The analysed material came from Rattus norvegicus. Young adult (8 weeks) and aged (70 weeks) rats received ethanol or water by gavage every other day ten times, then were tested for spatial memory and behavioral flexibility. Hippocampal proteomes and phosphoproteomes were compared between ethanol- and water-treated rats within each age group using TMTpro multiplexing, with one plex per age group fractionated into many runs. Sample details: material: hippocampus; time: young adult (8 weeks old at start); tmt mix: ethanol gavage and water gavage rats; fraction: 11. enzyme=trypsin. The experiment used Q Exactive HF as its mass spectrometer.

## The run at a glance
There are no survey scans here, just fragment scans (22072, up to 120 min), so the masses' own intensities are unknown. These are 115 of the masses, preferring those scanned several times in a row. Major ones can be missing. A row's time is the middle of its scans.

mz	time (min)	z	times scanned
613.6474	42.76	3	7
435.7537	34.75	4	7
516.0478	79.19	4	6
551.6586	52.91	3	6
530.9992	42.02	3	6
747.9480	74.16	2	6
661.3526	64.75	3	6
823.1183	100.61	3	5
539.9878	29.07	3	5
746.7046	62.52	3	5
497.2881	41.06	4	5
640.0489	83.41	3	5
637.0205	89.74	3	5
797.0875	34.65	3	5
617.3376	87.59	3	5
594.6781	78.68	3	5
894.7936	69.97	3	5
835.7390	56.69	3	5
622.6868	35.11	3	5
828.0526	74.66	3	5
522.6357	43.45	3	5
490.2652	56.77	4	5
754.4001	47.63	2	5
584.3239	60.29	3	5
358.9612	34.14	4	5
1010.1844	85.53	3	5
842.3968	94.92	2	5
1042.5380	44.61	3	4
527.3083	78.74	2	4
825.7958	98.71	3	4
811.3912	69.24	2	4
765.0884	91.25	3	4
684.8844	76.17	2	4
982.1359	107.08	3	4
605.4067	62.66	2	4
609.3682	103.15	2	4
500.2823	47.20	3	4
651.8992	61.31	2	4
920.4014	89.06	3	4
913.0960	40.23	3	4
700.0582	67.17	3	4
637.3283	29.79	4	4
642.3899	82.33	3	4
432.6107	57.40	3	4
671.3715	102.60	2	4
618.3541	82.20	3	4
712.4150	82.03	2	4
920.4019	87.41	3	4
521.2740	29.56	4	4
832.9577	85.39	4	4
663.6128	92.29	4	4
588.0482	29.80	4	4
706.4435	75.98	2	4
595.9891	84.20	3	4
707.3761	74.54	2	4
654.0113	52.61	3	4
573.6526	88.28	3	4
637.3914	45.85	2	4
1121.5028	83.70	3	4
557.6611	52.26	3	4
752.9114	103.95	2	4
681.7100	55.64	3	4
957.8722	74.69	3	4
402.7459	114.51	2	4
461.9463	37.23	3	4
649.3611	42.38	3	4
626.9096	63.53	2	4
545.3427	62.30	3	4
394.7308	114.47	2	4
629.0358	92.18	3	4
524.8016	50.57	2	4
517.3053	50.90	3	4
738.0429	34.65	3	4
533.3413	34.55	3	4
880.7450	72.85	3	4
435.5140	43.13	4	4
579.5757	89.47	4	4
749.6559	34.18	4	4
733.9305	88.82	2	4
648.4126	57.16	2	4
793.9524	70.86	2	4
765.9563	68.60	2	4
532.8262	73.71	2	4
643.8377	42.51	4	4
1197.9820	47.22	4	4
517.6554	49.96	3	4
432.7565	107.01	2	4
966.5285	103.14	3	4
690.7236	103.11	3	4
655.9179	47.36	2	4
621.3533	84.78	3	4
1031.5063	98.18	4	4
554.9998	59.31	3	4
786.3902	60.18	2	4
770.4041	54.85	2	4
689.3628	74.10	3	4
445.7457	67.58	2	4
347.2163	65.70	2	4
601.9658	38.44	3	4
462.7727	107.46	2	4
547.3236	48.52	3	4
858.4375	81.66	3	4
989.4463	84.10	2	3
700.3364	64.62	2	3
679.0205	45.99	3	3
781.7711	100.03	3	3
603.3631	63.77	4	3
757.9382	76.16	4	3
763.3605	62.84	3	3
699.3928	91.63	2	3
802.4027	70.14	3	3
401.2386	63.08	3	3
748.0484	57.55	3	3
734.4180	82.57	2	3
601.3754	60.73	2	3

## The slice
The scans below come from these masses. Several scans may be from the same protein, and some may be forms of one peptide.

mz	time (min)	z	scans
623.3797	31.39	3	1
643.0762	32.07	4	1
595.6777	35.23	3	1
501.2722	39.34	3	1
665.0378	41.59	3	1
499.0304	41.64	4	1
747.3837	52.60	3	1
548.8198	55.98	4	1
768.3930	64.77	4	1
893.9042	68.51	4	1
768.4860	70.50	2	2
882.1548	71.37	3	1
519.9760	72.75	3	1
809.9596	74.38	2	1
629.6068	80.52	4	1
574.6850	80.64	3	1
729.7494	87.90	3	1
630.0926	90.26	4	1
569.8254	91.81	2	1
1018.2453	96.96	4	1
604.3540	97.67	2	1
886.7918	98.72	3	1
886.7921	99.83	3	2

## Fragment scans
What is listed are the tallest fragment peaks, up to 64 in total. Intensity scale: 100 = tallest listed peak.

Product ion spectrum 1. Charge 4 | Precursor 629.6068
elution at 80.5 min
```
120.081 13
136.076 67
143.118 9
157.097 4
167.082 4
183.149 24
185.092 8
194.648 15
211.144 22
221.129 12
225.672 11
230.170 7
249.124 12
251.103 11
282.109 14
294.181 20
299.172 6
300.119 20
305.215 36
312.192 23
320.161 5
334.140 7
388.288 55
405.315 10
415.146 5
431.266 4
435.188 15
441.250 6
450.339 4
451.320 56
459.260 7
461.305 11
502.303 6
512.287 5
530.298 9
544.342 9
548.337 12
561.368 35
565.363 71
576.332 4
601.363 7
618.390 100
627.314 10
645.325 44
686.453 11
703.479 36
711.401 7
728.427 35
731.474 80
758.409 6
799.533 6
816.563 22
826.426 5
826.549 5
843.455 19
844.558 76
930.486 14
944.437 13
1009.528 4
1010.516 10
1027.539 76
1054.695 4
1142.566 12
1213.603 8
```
Interpreted peaks: y1 = 451.320; y2 = 565.363; y3 = 728.427; y4 = 843.455; y5 = 930.486; y6 = 1027.539; y7 = 1142.566; y8 = 1213.603; b2 = 561.368; b3 = 618.390; b4 = 731.474; b5 = 844.558; b7 = 1054.695; y2-NH3 = 548.337; y3-NH3 = 711.401; y4-NH3 = 826.426; y6-H2O = 1009.528; y6-NH3 = 1010.516; b2-NH3 = 544.342; b3-NH3 = 601.363; b5-H2O = 826.549; a1 = 405.315; a4 = 703.479; a5 = 816.563; internal PS-CO = 157.097; internal PS-H2O = 167.082; internal LP-CO = 183.149; internal PS = 185.092; internal LP = 211.144; internal TF-CO = 221.129; internal TF = 249.124; internal DPS-H2O = 282.109; internal PLT-H2O = 294.181; internal QGL = 299.172; internal DPS = 300.119; internal PLT = 312.192; internal TFA = 320.161; internal FAD = 334.140; internal DPSD = 415.146; internal TFAD = 435.188; internal PLTF = 459.260; internal PLTFA = 530.298; internal PLTFAD = 645.325; immonium F = 120.081; immonium Y = 136.076; cleaved tag = 305.215
Sequences that fit:
  (tmtpro)-KQGLLPLTFADPSDYNK(tmtpro) (fairly high, 95%)
Source protein: Aconitate hydratase, mitochondrial (Aco2, Q9ER34)

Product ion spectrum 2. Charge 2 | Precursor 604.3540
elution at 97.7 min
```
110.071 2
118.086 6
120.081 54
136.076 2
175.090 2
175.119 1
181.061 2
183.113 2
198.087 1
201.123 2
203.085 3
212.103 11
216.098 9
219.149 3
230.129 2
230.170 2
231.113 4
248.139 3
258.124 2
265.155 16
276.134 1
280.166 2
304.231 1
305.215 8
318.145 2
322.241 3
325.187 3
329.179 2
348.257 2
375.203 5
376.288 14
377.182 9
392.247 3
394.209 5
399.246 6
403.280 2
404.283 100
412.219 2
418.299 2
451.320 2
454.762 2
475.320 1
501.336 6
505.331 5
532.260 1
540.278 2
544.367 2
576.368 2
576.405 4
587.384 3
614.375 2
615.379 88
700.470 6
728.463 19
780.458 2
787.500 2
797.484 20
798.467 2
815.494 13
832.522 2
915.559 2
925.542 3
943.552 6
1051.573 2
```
Interpreted peaks: y1 = 118.086; y2 = 265.155; b1 = 404.283; b2 = 501.336; b3 = 615.379; b4 = 728.463; b5 = 815.494; b6 = 943.552; y3-H2O = 375.203; b5-H2O = 797.484; b5-NH3 = 798.467; b6-H2O = 925.542; a1 = 376.288; a3 = 587.384; a4 = 700.470; a5 = 787.500; a6 = 915.559; internal LS-H2O = 183.113; internal SQ-H2O = 198.087; internal LS = 201.123; internal PN = 212.103; internal SQ = 216.098; internal QF-CO = 248.139; internal QF = 276.134; internal PNL = 325.187; internal PNLS = 412.219; internal PNLSQ = 540.278; immonium F = 120.081; cleaved tag = 305.215
Sequences that fit:
  (tmtpro)-VPNLSQFV (high, 99%)
Source protein: Adaptor related protein complex 3 subunit sigma 2 (Ap3s2, A0A0G2K302)

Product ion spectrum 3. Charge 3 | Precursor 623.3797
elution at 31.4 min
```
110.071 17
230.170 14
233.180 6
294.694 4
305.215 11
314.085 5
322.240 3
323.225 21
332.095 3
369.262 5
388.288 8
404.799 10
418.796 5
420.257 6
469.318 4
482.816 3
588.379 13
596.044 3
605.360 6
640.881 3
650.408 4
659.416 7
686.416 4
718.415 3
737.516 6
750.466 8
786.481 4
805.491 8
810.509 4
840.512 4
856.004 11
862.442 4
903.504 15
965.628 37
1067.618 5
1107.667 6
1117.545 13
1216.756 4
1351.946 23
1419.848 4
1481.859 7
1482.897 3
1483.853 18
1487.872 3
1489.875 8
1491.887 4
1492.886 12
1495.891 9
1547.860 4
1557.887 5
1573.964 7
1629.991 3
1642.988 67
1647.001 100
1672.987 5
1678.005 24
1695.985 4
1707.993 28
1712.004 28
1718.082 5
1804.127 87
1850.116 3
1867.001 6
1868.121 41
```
Interpreted peaks: y2 = 588.379; y2++ = 294.694; y3 = 659.416; y5 = 903.504; b1 = 737.516; b1++ = 369.262; b2++ = 418.796; b3 = 965.628; b5++ = 605.360; b6++ = 640.881; y7-CH4SO = 1067.618; b6-CH4SO = 1216.756; prec = 1868.121; immonium H = 110.071; cleaved tag = 305.215
Sequences that fit:
  (tmtpro)-K(tmtpro)VEPM(ox)AHK(tmtpro) (fairly high, 90%)
Source protein: Erythrocyte membrane protein band 4.1-like 2 (Epb41l2, A0A0G2K162)

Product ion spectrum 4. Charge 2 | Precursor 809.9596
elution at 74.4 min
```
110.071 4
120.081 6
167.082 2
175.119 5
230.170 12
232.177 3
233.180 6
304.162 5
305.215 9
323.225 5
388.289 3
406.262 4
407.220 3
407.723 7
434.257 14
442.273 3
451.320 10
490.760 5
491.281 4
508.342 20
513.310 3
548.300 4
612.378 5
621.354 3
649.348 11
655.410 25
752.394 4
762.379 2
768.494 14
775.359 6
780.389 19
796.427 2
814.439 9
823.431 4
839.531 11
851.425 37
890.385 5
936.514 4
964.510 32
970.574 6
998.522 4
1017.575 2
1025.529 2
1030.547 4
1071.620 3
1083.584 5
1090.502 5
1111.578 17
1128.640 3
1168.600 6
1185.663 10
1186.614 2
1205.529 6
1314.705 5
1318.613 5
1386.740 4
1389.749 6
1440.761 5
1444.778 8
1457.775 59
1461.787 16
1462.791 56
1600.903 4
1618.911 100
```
Interpreted peaks: y1 = 451.320; y2 = 508.342; y3 = 655.410; y4 = 768.494; y5 = 839.531; y6 = 970.574; y7 = 1071.620; y8 = 1128.640; y9 = 1185.663; b1 = 434.257; b2 = 491.281; b3 = 548.300; b4 = 649.348; b5 = 780.389; b6 = 851.425; b7 = 964.510; b8 = 1111.578; b9 = 1168.600; b5-H2O = 762.379; a1 = 406.262; a4 = 621.354; a5 = 752.394; a6 = 823.431; a7 = 936.514; a8 = 1083.584; prec = 1618.911; immonium F = 120.081; cleaved tag = 305.215
Sequences that fit:
  (tmtpro)-EGGTMALFGK(tmtpro) (high, 99%)
Source protein: Neural cell adhesion molecule L1 (L1cam, Q05695)

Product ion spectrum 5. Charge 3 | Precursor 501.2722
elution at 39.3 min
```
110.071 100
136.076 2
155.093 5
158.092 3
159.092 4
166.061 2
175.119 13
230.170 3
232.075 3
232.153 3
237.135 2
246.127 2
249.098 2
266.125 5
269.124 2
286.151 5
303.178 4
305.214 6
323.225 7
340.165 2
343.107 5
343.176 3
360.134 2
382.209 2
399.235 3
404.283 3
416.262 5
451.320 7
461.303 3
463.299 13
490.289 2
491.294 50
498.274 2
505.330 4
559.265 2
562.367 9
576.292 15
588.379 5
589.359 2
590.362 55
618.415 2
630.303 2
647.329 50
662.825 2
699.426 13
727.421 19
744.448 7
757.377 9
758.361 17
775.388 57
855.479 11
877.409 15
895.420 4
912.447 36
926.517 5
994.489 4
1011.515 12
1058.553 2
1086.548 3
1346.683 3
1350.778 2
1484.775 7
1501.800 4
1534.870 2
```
Interpreted peaks: y1 = 175.119; y2 = 303.178; y3 = 416.262; y4 = 576.292; y5 = 647.329; y6 = 775.388; y7 = 912.447; y8 = 1011.515; b1 = 491.294; b2 = 590.362; b3 = 727.421; b4 = 855.479; b5 = 926.517; b6 = 1086.548; y1-NH3 = 158.092; y2-NH3 = 286.151; y3-NH3 = 399.235; y4-NH3 = 559.265; y5-NH3 = 630.303; y6-NH3 = 758.361; y7-NH3 = 895.420; y8-NH3 = 994.489; a1 = 463.299; a2 = 562.367; a3 = 699.426; a6 = 1058.553; prec = 1501.800; internal AC(cam) = 232.075; internal VH = 237.135; internal HQ = 266.125; internal QAC(cam) = 360.134; immonium H = 110.071; immonium W = 159.092; cleaved tag = 305.214
Sequences that fit:
  (tmtpro)-WVHQAC(cam)LQR (high, 99%)
Source protein: E3 ubiquitin-protein ligase MARCHF5 (Marchf5, B0BNF6)

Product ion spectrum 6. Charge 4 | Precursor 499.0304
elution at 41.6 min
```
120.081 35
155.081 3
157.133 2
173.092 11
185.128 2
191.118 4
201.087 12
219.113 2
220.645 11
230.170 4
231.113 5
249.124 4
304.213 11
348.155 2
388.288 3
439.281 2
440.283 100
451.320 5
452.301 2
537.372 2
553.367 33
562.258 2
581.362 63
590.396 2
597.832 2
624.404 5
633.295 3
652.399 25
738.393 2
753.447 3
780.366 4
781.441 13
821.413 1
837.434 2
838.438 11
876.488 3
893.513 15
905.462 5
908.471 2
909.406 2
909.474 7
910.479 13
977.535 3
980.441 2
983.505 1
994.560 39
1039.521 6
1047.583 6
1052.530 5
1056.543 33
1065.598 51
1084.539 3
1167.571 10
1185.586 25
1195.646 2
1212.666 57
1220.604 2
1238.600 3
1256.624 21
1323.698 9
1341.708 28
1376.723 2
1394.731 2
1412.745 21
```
Interpreted peaks: y1 = 451.320; y2++ = 304.213; y5 = 893.513; y6 = 994.560; y7 = 1065.598; y8 = 1212.666; y9 = 1341.708; y10 = 1412.745; b2 = 581.362; b3 = 652.399; b4 = 781.441; y2-NH3 = 590.396; y5-NH3 = 876.488; y6-NH3 = 977.535; y7-H2O = 1047.583; y8-NH3 = 1195.646; y8-H2O++ = 597.832; y9-H2O = 1323.698; y10-H2O = 1394.731; a1 = 440.283; a2 = 553.367; a3 = 624.404; a4 = 753.447; internal AT-H2O = 155.081; internal LA-CO = 157.133; internal AT = 173.092; internal LA = 185.128; internal FA-CO = 191.118; internal AE = 201.087; internal FA = 219.113; internal AEF = 348.155; immonium F = 120.081
Sequences that fit:
  (tmtpro)-YLAEFATGNDRK(tmtpro) (high, 99%)
Source protein: 14-3-3 protein epsilon (Ywhae, P62260)

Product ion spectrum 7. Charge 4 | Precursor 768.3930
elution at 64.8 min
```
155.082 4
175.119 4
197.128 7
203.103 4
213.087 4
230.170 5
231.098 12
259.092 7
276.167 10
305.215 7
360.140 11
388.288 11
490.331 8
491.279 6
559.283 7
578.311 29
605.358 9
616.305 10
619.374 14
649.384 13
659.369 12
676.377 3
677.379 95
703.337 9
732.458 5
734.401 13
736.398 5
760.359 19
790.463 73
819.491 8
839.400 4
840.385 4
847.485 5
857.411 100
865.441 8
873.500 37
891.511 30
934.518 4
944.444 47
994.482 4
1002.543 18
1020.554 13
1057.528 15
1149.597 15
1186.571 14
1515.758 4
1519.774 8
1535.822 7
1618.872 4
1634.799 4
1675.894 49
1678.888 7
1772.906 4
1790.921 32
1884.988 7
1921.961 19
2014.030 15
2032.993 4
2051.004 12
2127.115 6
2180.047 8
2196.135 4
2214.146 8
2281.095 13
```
Interpreted peaks: y1 = 175.119; y2 = 276.167; y5 = 559.283; y6 = 616.305; y7 = 703.337; y8 = 760.359; y9 = 857.411; y10 = 944.444; y11 = 1057.528; y12 = 1186.571; y13 = 1618.872; y14 = 1675.894; y15 = 1790.921; y16 = 1921.961; y17 = 2051.004; y18 = 2180.047; y19 = 2281.095; b2 = 491.279; b3 = 578.311; b4 = 677.379; b5 = 790.463; b6 = 891.511; b7 = 1020.554; b8 = 1149.597; b12 = 1884.988; b13 = 2014.030; b14 = 2127.115; b15 = 2214.146; y9-H2O = 839.400; y9-NH3 = 840.385; y15-H2O = 1772.906; y17-H2O = 2032.993; b4-H2O = 659.369; b6-H2O = 873.500; b7-H2O = 1002.543; b15-H2O = 2196.135; a4 = 649.384; internal PG = 155.082; internal TE-CO = 203.103; internal TE-H2O = 213.087; internal TE = 231.098; internal EE = 259.092; internal TEE = 360.140; internal GK(tmtpro) = 490.331; internal N(deam)GK(tmtpro) = 605.358; internal GK(tmtpro)E = 619.374; internal GK(tmtpro)EL = 732.458; internal N(deam)GK(tmtpro)E = 734.401; internal MN(deam)GK(tmtpro) = 736.398; cleaved tag = 305.215
Sequences that fit:
  (tmtpro)-GESVITEEMN(deam)GK(tmtpro)ELSPGSGPGETR (high, 98%)
Source protein: Erythrocyte membrane protein band 4.1-like 2 (Epb41l2, A0A0G2K162)

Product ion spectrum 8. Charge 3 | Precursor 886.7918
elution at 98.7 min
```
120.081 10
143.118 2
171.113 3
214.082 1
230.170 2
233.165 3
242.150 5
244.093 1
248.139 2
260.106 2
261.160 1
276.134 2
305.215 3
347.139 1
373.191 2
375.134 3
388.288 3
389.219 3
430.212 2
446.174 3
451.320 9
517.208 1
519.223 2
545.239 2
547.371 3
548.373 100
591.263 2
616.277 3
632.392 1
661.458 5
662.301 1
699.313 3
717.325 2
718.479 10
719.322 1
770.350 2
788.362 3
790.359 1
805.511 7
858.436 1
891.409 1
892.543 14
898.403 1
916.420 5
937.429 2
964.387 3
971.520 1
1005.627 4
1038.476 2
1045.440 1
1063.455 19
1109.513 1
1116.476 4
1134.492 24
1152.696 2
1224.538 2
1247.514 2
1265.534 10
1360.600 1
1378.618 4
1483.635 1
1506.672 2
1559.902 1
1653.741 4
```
Interpreted peaks: y1 = 451.320; y2 = 548.373; y3 = 661.458; y4 = 718.479; y5 = 805.511; y6 = 892.543; y7 = 1005.627; y8 = 1152.696; y15++ = 971.520; b2 = 171.113; b4 = 430.212; b5 = 545.239; b6 = 616.277; b7 = 717.325; b8 = 788.362; b9 = 916.420; b10 = 1063.455; b11 = 1134.492; b12 = 1265.534; b13 = 1378.618; b14 = 1506.672; b15 = 1653.741; b7-H2O = 699.313; b8-H2O = 770.350; b9-H2O = 898.403; b10-H2O = 1045.440; b11-H2O = 1116.476; b12-H2O = 1247.514; b13-H2O = 1360.600; a2 = 143.118; internal FI-CO = 233.165; internal LQ = 242.150; internal QD = 244.093; internal QF-CO = 248.139; internal MQ = 260.106; internal FI = 261.160; internal QF = 276.134; internal AQM(ox) = 347.139; internal MLQ = 373.191; internal MQD = 375.134; internal LQF = 389.219; internal AMQD = 446.174; immonium F = 120.081; cleaved tag = 305.215
Sequences that fit:
  VAMQDATAQM(ox)AMLQFISSGLPK(tmtpro) (high, 99%)
Source protein: Aconitate hydratase, mitochondrial (Aco2, Q9ER34)

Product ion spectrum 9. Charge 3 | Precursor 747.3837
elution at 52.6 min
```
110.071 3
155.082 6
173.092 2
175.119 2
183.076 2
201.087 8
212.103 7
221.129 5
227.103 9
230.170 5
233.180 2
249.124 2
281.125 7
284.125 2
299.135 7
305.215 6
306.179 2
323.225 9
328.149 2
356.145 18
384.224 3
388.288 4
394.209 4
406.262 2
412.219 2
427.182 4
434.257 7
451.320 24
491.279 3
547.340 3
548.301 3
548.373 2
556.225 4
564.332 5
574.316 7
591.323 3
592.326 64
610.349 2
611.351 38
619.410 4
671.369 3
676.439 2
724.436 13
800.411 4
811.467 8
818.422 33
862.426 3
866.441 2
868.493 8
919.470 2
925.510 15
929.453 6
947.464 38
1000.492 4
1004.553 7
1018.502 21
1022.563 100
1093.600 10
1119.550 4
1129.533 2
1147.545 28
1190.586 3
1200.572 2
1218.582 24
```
Interpreted peaks: y1 = 451.320; y2 = 611.351; y2++ = 306.179; y3 = 724.436; y4 = 811.467; y5 = 868.493; y6 = 925.510; y7 = 1022.563; y8 = 1093.600; b1 = 434.257; b2 = 491.279; b3 = 592.326; b5 = 818.422; b6 = 947.464; b7 = 1018.502; b8 = 1147.545; b9 = 1218.582; y7-H2O = 1004.553; b3-H2O = 574.316; b4-H2O = 671.369; b5-H2O = 800.411; b6-H2O = 929.453; b7-H2O = 1000.492; b8-H2O = 1129.533; b9-H2O = 1200.572; a1 = 406.262; a3 = 564.332; a6 = 919.470; a8 = 1119.550; a9 = 1190.586; internal PG = 155.082; internal EA-CO = 173.092; internal EA-H2O = 183.076; internal EA = 201.087; internal PGG = 212.103; internal PE = 227.103; internal PGGS = 299.135; internal TPE = 328.149; internal PEE = 356.145; internal PGGSL = 412.219; internal PEEA = 427.182; internal PEEAE = 556.225; cleaved tag = 305.215
Sequences that fit:
  (tmtpro)-EGTPEEAEAPGGSLC(cam)K(tmtpro) (high, 99%)
Source protein: Zinc finger and BTB domain containing 47 (Zbtb47, D3ZQI7)

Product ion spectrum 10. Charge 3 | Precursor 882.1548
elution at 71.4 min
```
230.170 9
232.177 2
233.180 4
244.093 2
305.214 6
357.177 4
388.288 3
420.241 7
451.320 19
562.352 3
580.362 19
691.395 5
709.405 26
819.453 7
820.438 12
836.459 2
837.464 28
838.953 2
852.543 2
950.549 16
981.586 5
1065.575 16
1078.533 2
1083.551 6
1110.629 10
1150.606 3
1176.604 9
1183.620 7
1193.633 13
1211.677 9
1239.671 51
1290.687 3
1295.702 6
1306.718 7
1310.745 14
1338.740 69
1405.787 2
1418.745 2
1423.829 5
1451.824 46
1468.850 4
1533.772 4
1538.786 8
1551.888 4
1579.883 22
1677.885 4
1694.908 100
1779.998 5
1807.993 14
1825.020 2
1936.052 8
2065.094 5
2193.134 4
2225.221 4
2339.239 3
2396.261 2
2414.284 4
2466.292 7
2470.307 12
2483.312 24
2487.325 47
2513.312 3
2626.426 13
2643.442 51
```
Interpreted peaks: y1 = 451.320; y2 = 580.362; y3 = 709.405; y4 = 837.464; y5 = 950.549; y6 = 1065.575; y7 = 1193.633; y8 = 1306.718; y9 = 1405.787; y13 = 2225.221; b1 = 420.241; b2 = 852.543; b3 = 981.586; b4 = 1110.629; b5 = 1239.671; b6 = 1338.740; b7 = 1451.824; b8 = 1579.883; b9 = 1694.908; b10 = 1807.993; b11 = 1936.052; b12 = 2065.094; y2-H2O = 562.352; y3-H2O = 691.395; y4-H2O = 819.453; y4-NH3 = 820.438; y7-NH3 = 1176.604; b9-NH3 = 1677.885; b9-H2O++ = 838.953; a5 = 1211.677; a6 = 1310.745; a7 = 1423.829; a8 = 1551.888; a10 = 1779.998; internal QD = 244.093; internal IQD = 357.177; cleaved tag = 305.214
Sequences that fit:
  (tmtpro)-DK(tmtpro)EEEVIQDIQEEK(tmtpro) (high, 99%)
Source protein: Erythrocyte membrane protein band 4.1-like 2 (Epb41l2, A0A0G2K162)

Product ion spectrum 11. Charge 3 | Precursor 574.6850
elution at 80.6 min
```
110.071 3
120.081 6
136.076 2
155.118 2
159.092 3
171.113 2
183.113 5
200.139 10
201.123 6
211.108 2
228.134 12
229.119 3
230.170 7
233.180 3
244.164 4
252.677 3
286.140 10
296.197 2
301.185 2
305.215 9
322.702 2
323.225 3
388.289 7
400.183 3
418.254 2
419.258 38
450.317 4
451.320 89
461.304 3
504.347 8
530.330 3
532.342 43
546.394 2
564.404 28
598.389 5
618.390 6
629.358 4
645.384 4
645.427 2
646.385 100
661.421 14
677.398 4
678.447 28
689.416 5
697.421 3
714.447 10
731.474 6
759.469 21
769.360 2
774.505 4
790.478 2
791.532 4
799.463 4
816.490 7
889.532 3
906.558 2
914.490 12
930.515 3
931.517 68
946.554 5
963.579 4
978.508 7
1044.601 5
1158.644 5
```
Interpreted peaks: y1 = 451.320; y2 = 564.404; y3 = 678.447; y4 = 791.532; y5 = 906.558; y6 = 963.579; b1 = 419.258; b2 = 532.342; b3 = 646.385; b4 = 759.469; b5 = 816.490; b6 = 931.517; b7 = 1044.601; b8 = 1158.644; y2-H2O = 546.394; y3-NH3 = 661.421; y4-NH3 = 774.505; y5-NH3 = 889.532; y6-NH3 = 946.554; b3-NH3 = 629.358; b5-NH3 = 799.463; b6-NH3 = 914.490; a2 = 504.347; a3 = 618.390; a4 = 731.474; internal IG = 171.113; internal IN-CO = 200.139; internal DL-CO = 201.123; internal IN = 228.134; internal DL = 229.119; internal IGD = 286.140; internal NIGD = 400.183; cleaved tag = 305.215
Sequences that fit:
  (tmtpro)-NINIGDLNIK(tmtpro) (high, 99%)
Source protein: Adaptor related protein complex 3 subunit sigma 2 (Ap3s2, A0A0G2K302)

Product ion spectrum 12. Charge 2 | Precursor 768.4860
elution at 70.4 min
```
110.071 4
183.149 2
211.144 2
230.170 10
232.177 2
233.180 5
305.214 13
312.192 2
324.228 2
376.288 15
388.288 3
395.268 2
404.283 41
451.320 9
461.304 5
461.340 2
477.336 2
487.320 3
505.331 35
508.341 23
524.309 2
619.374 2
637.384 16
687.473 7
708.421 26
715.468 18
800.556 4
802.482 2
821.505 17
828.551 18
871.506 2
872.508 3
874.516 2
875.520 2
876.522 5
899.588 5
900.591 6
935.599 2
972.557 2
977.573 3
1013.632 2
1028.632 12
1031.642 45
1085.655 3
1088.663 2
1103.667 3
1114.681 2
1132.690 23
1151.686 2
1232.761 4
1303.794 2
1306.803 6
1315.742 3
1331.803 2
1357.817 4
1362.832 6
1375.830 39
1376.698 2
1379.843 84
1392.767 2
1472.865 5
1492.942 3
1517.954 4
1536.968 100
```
Interpreted peaks: y1 = 451.320; y2 = 508.341; y3 = 637.384; y4 = 708.421; y5 = 821.505; y7 = 1031.642; y8 = 1132.690; b1 = 404.283; b2 = 505.331; b4 = 715.468; b5 = 828.551; b6 = 899.588; b7 = 1028.632; b8 = 1085.655; y3-H2O = 619.374; y7-H2O = 1013.632; y8-H2O = 1114.681; b2-H2O = 487.320; a1 = 376.288; a2 = 477.336; a4 = 687.473; a5 = 800.556; internal PL-CO = 183.149; internal PL = 211.144; internal TPL = 312.192; internal PLL = 324.228; internal PLLA = 395.268; internal PLLAE = 524.309; cleaved tag = 305.214
Sequences that fit:
  (tmtpro)-VTPLLAEGK(tmtpro) (high, 99%)
Source protein: Erythrocyte membrane protein band 4.1-like 2 (Epb41l2, A0A0G2K162)

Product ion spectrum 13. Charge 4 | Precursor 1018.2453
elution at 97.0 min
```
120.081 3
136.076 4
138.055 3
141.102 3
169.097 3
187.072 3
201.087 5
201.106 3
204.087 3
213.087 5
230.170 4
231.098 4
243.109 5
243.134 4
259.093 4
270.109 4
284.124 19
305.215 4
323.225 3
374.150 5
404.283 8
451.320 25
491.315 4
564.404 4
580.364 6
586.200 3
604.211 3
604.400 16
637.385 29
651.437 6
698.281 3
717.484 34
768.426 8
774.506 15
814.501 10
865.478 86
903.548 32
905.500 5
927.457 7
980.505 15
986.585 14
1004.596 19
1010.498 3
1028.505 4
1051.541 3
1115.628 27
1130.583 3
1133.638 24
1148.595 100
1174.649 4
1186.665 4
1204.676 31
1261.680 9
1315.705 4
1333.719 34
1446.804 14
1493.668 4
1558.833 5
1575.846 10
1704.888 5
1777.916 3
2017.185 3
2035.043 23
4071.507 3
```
Interpreted peaks: y1 = 451.320; y2 = 580.364; y3 = 637.385; y4 = 768.426; y5 = 865.478; y6 = 980.505; y7 = 1051.541; y8 = 1148.595; y9 = 1261.680; b1 = 404.283; b2 = 491.315; b3 = 604.400; b4 = 717.484; b5 = 774.506; b6 = 903.548; b7 = 1004.596; b8 = 1133.638; b9 = 1204.676; b10 = 1333.719; b11 = 1446.804; b12 = 1575.846; b13 = 1704.888; y8-H2O = 1130.583; b7-H2O = 986.585; b8-H2O = 1115.628; b9-H2O = 1186.665; b10-H2O = 1315.705; internal PA-CO = 141.102; internal PA = 169.097; internal GE = 187.072; internal EA = 201.087; internal DP = 213.087; internal ET = 231.098; internal GGQ = 243.109; internal EL = 243.134; internal EE = 259.093; internal PAD = 284.124; internal QMGG = 374.150; cleaved tag = 305.215
Sequences that fit:
  (tmtpro)-VSILGETEAELEETDEEEQMGGQIPADPMGEK(tmtpro) (high, 99%)
Source protein: Immunoglobulin superfamily containing leucine-rich repeat protein 2 (Islr2, M0R4G0)

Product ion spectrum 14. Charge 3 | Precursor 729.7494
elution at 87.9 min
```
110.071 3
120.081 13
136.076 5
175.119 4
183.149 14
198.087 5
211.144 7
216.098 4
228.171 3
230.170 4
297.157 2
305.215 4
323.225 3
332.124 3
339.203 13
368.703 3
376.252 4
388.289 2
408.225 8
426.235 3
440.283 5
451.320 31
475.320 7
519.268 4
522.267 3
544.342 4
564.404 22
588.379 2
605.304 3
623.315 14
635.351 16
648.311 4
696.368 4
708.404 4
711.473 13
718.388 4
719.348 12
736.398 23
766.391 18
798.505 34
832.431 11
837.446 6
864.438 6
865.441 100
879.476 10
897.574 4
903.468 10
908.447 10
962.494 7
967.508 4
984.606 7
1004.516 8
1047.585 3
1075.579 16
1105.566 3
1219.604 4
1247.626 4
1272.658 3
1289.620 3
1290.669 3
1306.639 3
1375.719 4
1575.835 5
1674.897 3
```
Interpreted peaks: y1 = 451.320; y2 = 564.404; y3 = 711.473; y4 = 798.505; y5 = 897.574; y6 = 984.606; b2 = 522.267; b3 = 623.315; b4 = 736.398; b5 = 865.441; b6 = 962.494; b7 = 1075.579; b9 = 1290.669; y5-H2O++ = 440.283; b3-H2O = 605.304; b4-H2O = 718.388; b9-H2O = 1272.658; a4 = 708.404; a5 = 837.446; a7 = 1047.585; internal PI-CO = 183.149; internal QS-H2O = 198.087; internal PI = 211.144; internal QS = 216.098; internal PIQ = 339.203; internal PIQS = 426.235; immonium F = 120.081; cleaved tag = 305.215
Sequences that fit:
  (tmtpro)-GC(cam)TLEPIQSVSFLK(tmtpro) (high, 99%)
Source protein: Basement membrane-specific heparan sulfate proteoglycan core protein (Lama1, D4A409)

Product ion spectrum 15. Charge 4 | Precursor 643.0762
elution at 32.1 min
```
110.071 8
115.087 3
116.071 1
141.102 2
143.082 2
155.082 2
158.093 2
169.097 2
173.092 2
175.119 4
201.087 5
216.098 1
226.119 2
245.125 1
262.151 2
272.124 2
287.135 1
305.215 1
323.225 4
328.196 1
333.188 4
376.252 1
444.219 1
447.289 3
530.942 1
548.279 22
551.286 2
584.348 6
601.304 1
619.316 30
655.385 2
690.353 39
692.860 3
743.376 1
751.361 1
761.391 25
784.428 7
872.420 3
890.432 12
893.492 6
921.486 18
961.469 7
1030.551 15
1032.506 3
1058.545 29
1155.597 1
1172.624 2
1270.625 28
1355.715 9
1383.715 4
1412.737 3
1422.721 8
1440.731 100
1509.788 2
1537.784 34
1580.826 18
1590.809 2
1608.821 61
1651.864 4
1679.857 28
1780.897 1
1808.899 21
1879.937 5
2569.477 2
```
Interpreted peaks: y1 = 175.119; y2 = 262.151; y3 = 333.188; y5 = 548.279; y6 = 619.316; y7 = 690.353; y8 = 761.391; y9 = 890.432; y10 = 961.469; y11 = 1032.506; b1 = 376.252; b2 = 447.289; b3 = 584.348; b4 = 655.385; b4++ = 328.196; b5 = 784.428; b6 = 921.486; b7 = 1058.545; b8 = 1155.597; b9 = 1270.625; b10 = 1383.715; b11 = 1440.731; b12 = 1537.784; b13 = 1608.821; b14 = 1679.857; b15 = 1808.899; b16 = 1879.937; y1-NH3 = 158.093; y2-NH3 = 245.125; y4-NH3 = 444.219; y6-H2O = 601.304; y8-H2O = 743.376; y9-H2O = 872.420; b11-H2O = 1422.721; b13-H2O = 1590.809; a6 = 893.492; a7 = 1030.551; a10 = 1355.715; a11 = 1412.737; a12 = 1509.788; a13 = 1580.826; a14 = 1651.864; a15 = 1780.897; internal AA-CO = 115.087; internal PA-CO = 141.102; internal AA = 143.082; internal GP = 155.082; internal PA = 169.097; internal AE-CO = 173.092; internal AE = 201.087; internal SQ = 216.098; internal GPA = 226.119; internal AAE = 272.124; internal ASQ = 287.135; internal PDLGPA = 551.286; immonium H = 110.071; cleaved tag = 305.215
Sequences that fit:
  (tmtpro)-AAHAEHHPDLGPAAEAAASQASR (high, 99%)
Source protein: Ubiquitin carboxyl-terminal hydrolase 19 (Usp19, Q6J1Y9)

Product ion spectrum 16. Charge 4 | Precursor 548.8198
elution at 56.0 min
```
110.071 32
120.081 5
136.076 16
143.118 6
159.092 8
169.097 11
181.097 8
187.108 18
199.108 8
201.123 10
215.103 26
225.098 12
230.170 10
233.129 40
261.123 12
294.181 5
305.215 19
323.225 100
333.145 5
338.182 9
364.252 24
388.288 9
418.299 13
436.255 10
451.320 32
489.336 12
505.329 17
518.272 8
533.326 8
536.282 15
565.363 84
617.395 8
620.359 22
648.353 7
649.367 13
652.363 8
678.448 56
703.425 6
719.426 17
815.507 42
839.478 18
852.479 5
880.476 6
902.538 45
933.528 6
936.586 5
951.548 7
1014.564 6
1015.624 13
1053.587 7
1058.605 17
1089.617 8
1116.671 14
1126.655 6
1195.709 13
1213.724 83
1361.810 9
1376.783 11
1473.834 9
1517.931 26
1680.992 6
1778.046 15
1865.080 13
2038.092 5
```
Interpreted peaks: y1 = 451.320; y2 = 565.363; y3 = 678.448; y4 = 815.507; y5 = 902.538; y6 = 1015.624; y7 = 1116.671; y8 = 1213.724; y9 = 1376.783; y10 = 1473.834; b4 = 719.426; y8-H2O = 1195.709; internal PT-H2O = 181.097; internal PT = 199.108; internal LS = 201.123; internal SH = 225.098; internal PY-CO = 233.129; internal PY = 261.123; internal ISH = 338.182; internal PTISH = 536.282; internal PTISHI = 649.367; immonium H = 110.071; immonium Y = 136.076; cleaved tag = 305.215
Sequences that fit:
  (tmtpro)-VDLSPYPTISHINK(tmtpro) (high, 99%)
Source protein: Maleylacetoacetate isomerase (Gstz1, P57113)

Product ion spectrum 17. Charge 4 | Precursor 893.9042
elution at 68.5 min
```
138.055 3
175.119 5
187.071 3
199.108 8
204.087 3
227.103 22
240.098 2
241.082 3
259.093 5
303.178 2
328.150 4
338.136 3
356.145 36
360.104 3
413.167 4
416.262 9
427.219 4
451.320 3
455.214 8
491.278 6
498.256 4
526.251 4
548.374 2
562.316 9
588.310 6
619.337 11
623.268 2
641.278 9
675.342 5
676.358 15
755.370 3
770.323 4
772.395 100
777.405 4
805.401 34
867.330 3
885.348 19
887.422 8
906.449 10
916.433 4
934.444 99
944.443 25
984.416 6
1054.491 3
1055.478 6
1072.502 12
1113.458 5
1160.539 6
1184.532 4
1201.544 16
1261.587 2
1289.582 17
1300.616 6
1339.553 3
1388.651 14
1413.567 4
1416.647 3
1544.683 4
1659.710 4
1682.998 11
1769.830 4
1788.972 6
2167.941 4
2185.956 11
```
Interpreted peaks: y1 = 175.119; y2 = 303.178; y3 = 416.262; y5 = 588.310; y6 = 675.342; y7 = 772.395; y8 = 887.422; y9 = 944.443; y10 = 1072.502; y11 = 1201.544; y12 = 1300.616; y14 = 1544.683; y15 = 1659.710; b2 = 491.278; b3 = 562.316; b4 = 619.337; b5 = 676.358; b6 = 805.401; b7 = 934.444; b9 = 1160.539; b10 = 1289.582; b11 = 1388.651; y7-NH3 = 755.370; y10-H2O = 1054.491; y10-NH3 = 1055.478; y20-NH3 = 2167.941; b7-H2O = 916.433; a6 = 777.405; a7 = 906.449; a10 = 1261.587; internal GE = 187.071; internal EP-CO = 199.108; internal EP = 227.103; internal EE-H2O = 241.082; internal EE = 259.093; internal EEP-H2O = 338.136; internal EEP = 356.145; internal DED = 360.104; internal GEEP = 413.167; internal PEEV = 455.214; internal PEEGL = 526.251; internal PEEGLD = 641.278
Sequences that fit:
  (tmtpro)-GEAGGEEPEEVPEEGLDEDVEQGDPSGDLQR (high, 99%)
Source protein: Immunoglobulin superfamily containing leucine-rich repeat protein 2 (Islr2, M0R4G0)

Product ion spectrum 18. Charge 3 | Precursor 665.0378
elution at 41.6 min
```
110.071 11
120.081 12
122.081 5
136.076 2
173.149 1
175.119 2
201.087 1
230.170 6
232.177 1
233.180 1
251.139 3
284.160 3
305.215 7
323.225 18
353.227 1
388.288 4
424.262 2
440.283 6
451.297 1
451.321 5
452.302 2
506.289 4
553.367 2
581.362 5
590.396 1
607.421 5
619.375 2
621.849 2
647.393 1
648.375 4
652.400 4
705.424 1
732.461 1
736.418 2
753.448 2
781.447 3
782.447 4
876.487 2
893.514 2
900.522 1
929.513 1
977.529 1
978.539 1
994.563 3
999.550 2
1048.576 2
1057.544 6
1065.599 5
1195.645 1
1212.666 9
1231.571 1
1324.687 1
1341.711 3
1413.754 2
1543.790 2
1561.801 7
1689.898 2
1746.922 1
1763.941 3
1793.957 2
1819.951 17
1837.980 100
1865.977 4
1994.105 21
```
Same neutral mass as scan 6, at another charge and at about the same time. The peaks in common include scan 6's b3, b4, y1, y5, y6, y7, y8 and y9.
Interpreted peaks: y1 = 451.321; y2 = 607.421; y5 = 893.514; y6 = 994.563; y7 = 1065.599; y8 = 1212.666; y9 = 1341.711; b2 = 581.362; b3 = 652.400; b4 = 781.447; b6 = 999.550; y2-NH3 = 590.396; y3-NH3 = 705.424; y5-NH3 = 876.487; y6-NH3 = 977.529; y7-NH3 = 1048.576; y8-NH3 = 1195.645; y9-NH3 = 1324.687; a1 = 440.283; a2 = 553.367; a4 = 753.448; immonium F = 120.081; immonium Y = 136.076; cleaved tag = 305.215; y6-NH3 M+1 = 978.539
Sequences that fit:
  (tmtpro)-YLAEFATGNDRK(tmtpro) (high, 99%)
Source protein: 14-3-3 protein epsilon (Ywhae, P62260)

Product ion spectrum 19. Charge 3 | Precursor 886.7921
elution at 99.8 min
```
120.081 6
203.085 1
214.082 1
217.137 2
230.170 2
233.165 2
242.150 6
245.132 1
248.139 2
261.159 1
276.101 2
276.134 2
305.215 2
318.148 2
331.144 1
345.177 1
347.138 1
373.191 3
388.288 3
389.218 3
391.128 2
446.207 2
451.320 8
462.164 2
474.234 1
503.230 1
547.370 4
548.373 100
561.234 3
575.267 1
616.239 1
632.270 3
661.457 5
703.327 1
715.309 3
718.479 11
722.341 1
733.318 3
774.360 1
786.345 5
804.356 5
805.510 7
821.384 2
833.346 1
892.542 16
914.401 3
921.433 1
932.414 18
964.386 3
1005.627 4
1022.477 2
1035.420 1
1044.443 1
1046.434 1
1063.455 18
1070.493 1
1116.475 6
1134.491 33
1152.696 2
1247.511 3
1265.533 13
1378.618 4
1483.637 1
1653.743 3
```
The same precursor as scan 8. A modification may sit on another residue here, which would move the fragments between the two sites. Shared peaks include that scan's y1, y2, y3, y4, y5, y6, y7 and y8.
Interpreted peaks: y1 = 451.320; y2 = 548.373; y3 = 661.457; y4 = 718.479; y5 = 805.510; y6 = 892.542; y7 = 1005.627; y8 = 1152.696; b3 = 318.148; b4 = 446.207; b5 = 561.234; b6 = 632.270; b7 = 733.318; b8 = 804.356; b9 = 932.414; b10 = 1063.455; b11 = 1134.491; b12 = 1265.533; b13 = 1378.618; b15 = 1653.743; b7-H2O = 715.309; b8-H2O = 786.345; b9-H2O = 914.401; b10-NH3 = 1046.434; b11-CH4SO = 1070.493; b11-H2O = 1116.475; b12-H2O = 1247.511; internal MA = 203.085; internal ML-CO = 217.137; internal FI-CO = 233.165; internal LQ = 242.150; internal ML = 245.132; internal QF-CO = 248.139; internal FI = 261.159; internal M(ox)Q = 276.101; internal QF = 276.134; internal AQM = 331.144; internal ISSG = 345.177; internal AM(ox)Q = 347.138; internal MLQ = 373.191; internal LQF = 389.218; internal M(ox)QD = 391.128; internal AM(ox)QD = 462.164; immonium F = 120.081; cleaved tag = 305.215
Sequences that fit:
  VAM(ox)QDATAQMAMLQFISSGLPK(tmtpro) (high, 99%)
Source protein: Aconitate hydratase, mitochondrial (Aco2, Q9ER34)

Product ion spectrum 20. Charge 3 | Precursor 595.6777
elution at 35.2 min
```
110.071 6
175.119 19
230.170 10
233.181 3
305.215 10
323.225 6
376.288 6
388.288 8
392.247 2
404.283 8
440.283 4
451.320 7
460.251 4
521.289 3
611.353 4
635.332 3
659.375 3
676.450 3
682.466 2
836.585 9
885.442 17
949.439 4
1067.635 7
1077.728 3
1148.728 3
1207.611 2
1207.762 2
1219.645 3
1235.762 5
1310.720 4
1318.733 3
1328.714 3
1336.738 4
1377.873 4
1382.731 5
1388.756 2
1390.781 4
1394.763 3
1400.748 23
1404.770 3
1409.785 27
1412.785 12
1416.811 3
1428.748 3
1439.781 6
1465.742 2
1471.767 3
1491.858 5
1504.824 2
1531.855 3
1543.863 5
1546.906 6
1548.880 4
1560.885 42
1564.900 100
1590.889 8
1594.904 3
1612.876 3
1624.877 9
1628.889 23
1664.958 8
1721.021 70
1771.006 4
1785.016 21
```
Interpreted peaks: y1 = 175.119; y8 = 949.439; b1 = 404.283; b2 = 836.585; b5 = 1148.728; b6 = 1235.762; y8-CH4SO = 885.442; b9-CH4SO = 1546.906; a1 = 376.288; a6 = 1207.762; prec = 1785.016; cleaved tag = 305.215
Sequences that fit:
  (tmtpro)-VK(tmtpro)PTNSM(ox)IDR (fairly high, 90%)
Source protein: Neural cell adhesion molecule L1 (L1cam, Q05695)

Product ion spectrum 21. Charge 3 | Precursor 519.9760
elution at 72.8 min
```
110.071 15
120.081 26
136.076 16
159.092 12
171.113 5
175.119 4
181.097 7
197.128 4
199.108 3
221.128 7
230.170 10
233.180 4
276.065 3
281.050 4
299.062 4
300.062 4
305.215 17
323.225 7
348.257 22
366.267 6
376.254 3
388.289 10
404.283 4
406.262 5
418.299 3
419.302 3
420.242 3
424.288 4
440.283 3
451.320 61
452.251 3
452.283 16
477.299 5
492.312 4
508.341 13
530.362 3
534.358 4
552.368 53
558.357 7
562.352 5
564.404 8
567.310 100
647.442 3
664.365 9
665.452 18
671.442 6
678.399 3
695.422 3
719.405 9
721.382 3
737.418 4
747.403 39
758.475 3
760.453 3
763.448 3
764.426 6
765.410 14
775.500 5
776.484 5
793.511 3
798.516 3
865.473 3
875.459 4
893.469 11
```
Interpreted peaks: y1 = 451.320; y2 = 552.368; y3 = 665.452; y4 = 793.511; b1 = 452.283; b2 = 567.310; b3 = 664.365; b4 = 765.410; b5 = 893.469; y2-H2O = 534.358; y3-H2O = 647.442; y4-H2O = 775.500; y4-NH3 = 776.484; b4-H2O = 747.403; b5-H2O = 875.459; a1 = 424.288; a4 = 737.418; a5 = 865.473; internal PT-CO = 171.113; internal PT-H2O = 181.097; internal PT = 199.108; immonium F = 120.081; cleaved tag = 305.215
Sequences that fit:
  (tmtpro)-FDPTQLTK(tmtpro) (high, 99%)
Source protein: SANT and BTB domain regulator of class switch recombination (Sanbr, A1A5R8)

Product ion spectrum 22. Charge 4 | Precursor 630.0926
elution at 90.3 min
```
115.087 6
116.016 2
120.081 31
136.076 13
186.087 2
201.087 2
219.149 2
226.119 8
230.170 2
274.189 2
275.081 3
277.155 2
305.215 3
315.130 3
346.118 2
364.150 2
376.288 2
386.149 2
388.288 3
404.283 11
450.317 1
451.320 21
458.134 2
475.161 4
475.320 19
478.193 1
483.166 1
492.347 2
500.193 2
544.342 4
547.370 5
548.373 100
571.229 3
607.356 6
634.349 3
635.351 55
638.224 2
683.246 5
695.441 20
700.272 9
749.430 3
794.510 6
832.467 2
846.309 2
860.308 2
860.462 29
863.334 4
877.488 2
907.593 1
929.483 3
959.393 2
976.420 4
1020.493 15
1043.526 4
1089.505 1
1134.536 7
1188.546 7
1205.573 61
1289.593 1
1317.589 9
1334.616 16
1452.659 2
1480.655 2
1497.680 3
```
Interpreted peaks: y1 = 451.320; y2 = 548.373; y3 = 695.441; y4 = 794.510; y5 = 907.593; y10++ = 749.430; b1 = 404.283; b2 = 475.320; b3 = 635.351; b5 = 860.462; b6 = 1020.493; b7 = 1134.536; b8 = 1205.573; b9 = 1334.616; b10 = 1497.680; b8-NH3 = 1188.546; b9-NH3 = 1317.589; b10-NH3 = 1480.655; a1 = 376.288; a3 = 607.356; a5 = 832.467; internal NA = 186.087; internal AE = 201.087; internal PQ = 226.119; internal C(cam)N = 275.081; internal YL = 277.155; internal NAE = 315.130; internal C(cam)NA = 346.118; internal AEY = 364.150; internal C(cam)PQ = 386.149; internal C(cam)NAE = 475.161; internal NAEY = 478.193; internal PQC(cam)N = 500.193; internal PQC(cam)NA = 571.229; internal PQC(cam)NAE = 700.272; immonium F = 120.081; immonium Y = 136.076; cleaved tag = 305.215
Sequences that fit:
  (tmtpro)-VAC(cam)PQC(cam)NAEYLIVFPK(tmtpro) (high, 99%)
Source protein: E3 ubiquitin-protein ligase MARCHF5 (Marchf5, B0BNF6)

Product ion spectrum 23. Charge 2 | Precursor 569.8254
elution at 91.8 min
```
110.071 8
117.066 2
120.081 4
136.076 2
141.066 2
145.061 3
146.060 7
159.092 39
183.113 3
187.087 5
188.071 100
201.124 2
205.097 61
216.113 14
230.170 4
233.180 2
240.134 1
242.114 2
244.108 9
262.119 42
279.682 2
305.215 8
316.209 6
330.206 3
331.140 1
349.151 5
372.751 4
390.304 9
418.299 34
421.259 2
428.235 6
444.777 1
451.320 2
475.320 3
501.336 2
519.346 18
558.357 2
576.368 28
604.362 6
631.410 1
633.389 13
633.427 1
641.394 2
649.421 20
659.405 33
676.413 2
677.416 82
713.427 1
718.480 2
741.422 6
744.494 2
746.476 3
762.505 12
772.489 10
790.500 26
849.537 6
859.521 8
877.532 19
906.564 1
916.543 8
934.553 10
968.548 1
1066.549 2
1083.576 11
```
Interpreted peaks: y1 = 205.097; y2 = 262.119; y3 = 349.151; b1 = 418.299; b2 = 519.346; b3 = 576.368; b4 = 677.416; b5 = 790.500; b6 = 877.532; b7 = 934.553; y1-H2O = 187.087; y2-H2O = 244.108; y3-H2O = 331.140; b2-H2O = 501.336; b3-H2O = 558.357; b4-H2O = 659.405; b5-H2O = 772.489; b6-H2O = 859.521; b7-H2O = 916.543; a1 = 390.304; a4 = 649.421; a5 = 762.505; a6 = 849.537; a7 = 906.564; internal SG-CO = 117.066; internal SG = 145.061; internal LS-H2O = 183.113; internal LS = 201.124; immonium W = 159.092; cleaved tag = 305.215
Sequences that fit:
  (tmtpro)-LTGTLSGW (high, 99%)
Source protein: Aconitate hydratase, mitochondrial (Aco2, Q9ER34)

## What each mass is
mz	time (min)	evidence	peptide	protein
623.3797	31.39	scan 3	(tmtpro)-K(tmtpro)VEPM(ox)AHK(tmtpro)	Epb41l2
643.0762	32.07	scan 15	(tmtpro)-AAHAEHHPDLGPAAEAAASQASR	Usp19
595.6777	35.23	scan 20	(tmtpro)-VK(tmtpro)PTNSM(ox)IDR	L1cam
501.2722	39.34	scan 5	(tmtpro)-WVHQAC(cam)LQR	Marchf5
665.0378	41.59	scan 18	(tmtpro)-YLAEFATGNDRK(tmtpro)	Ywhae
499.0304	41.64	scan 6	(tmtpro)-YLAEFATGNDRK(tmtpro)	Ywhae
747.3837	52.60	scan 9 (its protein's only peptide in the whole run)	(tmtpro)-EGTPEEAEAPGGSLC(cam)K(tmtpro)	Zbtb47 (rests on one peptide)
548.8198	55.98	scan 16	(tmtpro)-VDLSPYPTISHINK(tmtpro)	Gstz1
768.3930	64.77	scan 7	(tmtpro)-GESVITEEMN(deam)GK(tmtpro)ELSPGSGPGETR	Epb41l2
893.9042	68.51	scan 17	(tmtpro)-GEAGGEEPEEVPEEGLDEDVEQGDPSGDLQR	Islr2
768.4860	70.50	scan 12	(tmtpro)-VTPLLAEGK(tmtpro)	Epb41l2
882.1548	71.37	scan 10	(tmtpro)-DK(tmtpro)EEEVIQDIQEEK(tmtpro)	Epb41l2
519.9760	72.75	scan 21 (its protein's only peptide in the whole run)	(tmtpro)-FDPTQLTK(tmtpro)	Sanbr (rests on one peptide)
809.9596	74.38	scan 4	(tmtpro)-EGGTMALFGK(tmtpro)	L1cam
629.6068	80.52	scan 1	(tmtpro)-KQGLLPLTFADPSDYNK(tmtpro)	Aco2
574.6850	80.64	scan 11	(tmtpro)-NINIGDLNIK(tmtpro)	Ap3s2
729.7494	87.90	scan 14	(tmtpro)-GC(cam)TLEPIQSVSFLK(tmtpro)	Lama1
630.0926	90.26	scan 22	(tmtpro)-VAC(cam)PQC(cam)NAEYLIVFPK(tmtpro)	Marchf5
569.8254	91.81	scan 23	(tmtpro)-LTGTLSGW	Aco2
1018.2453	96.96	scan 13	(tmtpro)-VSILGETEAELEETDEEEQMGGQIPADPMGEK(tmtpro)	Islr2
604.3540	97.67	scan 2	(tmtpro)-VPNLSQFV	Ap3s2
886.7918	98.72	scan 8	VAMQDATAQM(ox)AMLQFISSGLPK(tmtpro)	Aco2
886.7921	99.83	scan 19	VAM(ox)QDATAQMAMLQFISSGLPK(tmtpro)	Aco2

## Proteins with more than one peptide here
- Scans 1, 8, 19 and 23: 3 peptides of Aconitate hydratase, mitochondrial (Aco2, Q9ER34). These scans cover residues 96-117, 234-241 and 701-717 of its 780 residues.
- Scans 2 and 11: 2 peptides of Adaptor related protein complex 3 subunit sigma 2 (Ap3s2, A0A0G2K302). These scans cover residues 189-206 of its 206 residues.
- Scans 3, 7, 10 and 12: 4 peptides of Erythrocyte membrane protein band 4.1-like 2 (Epb41l2, A0A0G2K162). These scans cover residues 166-179, 595-603 and 745-776 of its 1048 residues.
- Scans 4 and 20: 2 peptides of Neural cell adhesion molecule L1 (L1cam, Q05695). These scans cover residues 228-237 and 1007-1016 of its 1259 residues.
- Scans 5 and 22: 2 peptides of E3 ubiquitin-protein ligase MARCHF5 (Marchf5, B0BNF6). These scans cover residues 41-49 and 63-78 of its 278 residues.
- Scans 13 and 17: 2 peptides of Immunoglobulin superfamily containing leucine-rich repeat protein 2 (Islr2, M0R4G0). These scans cover residues 427-458 and 663-693 of its 746 residues.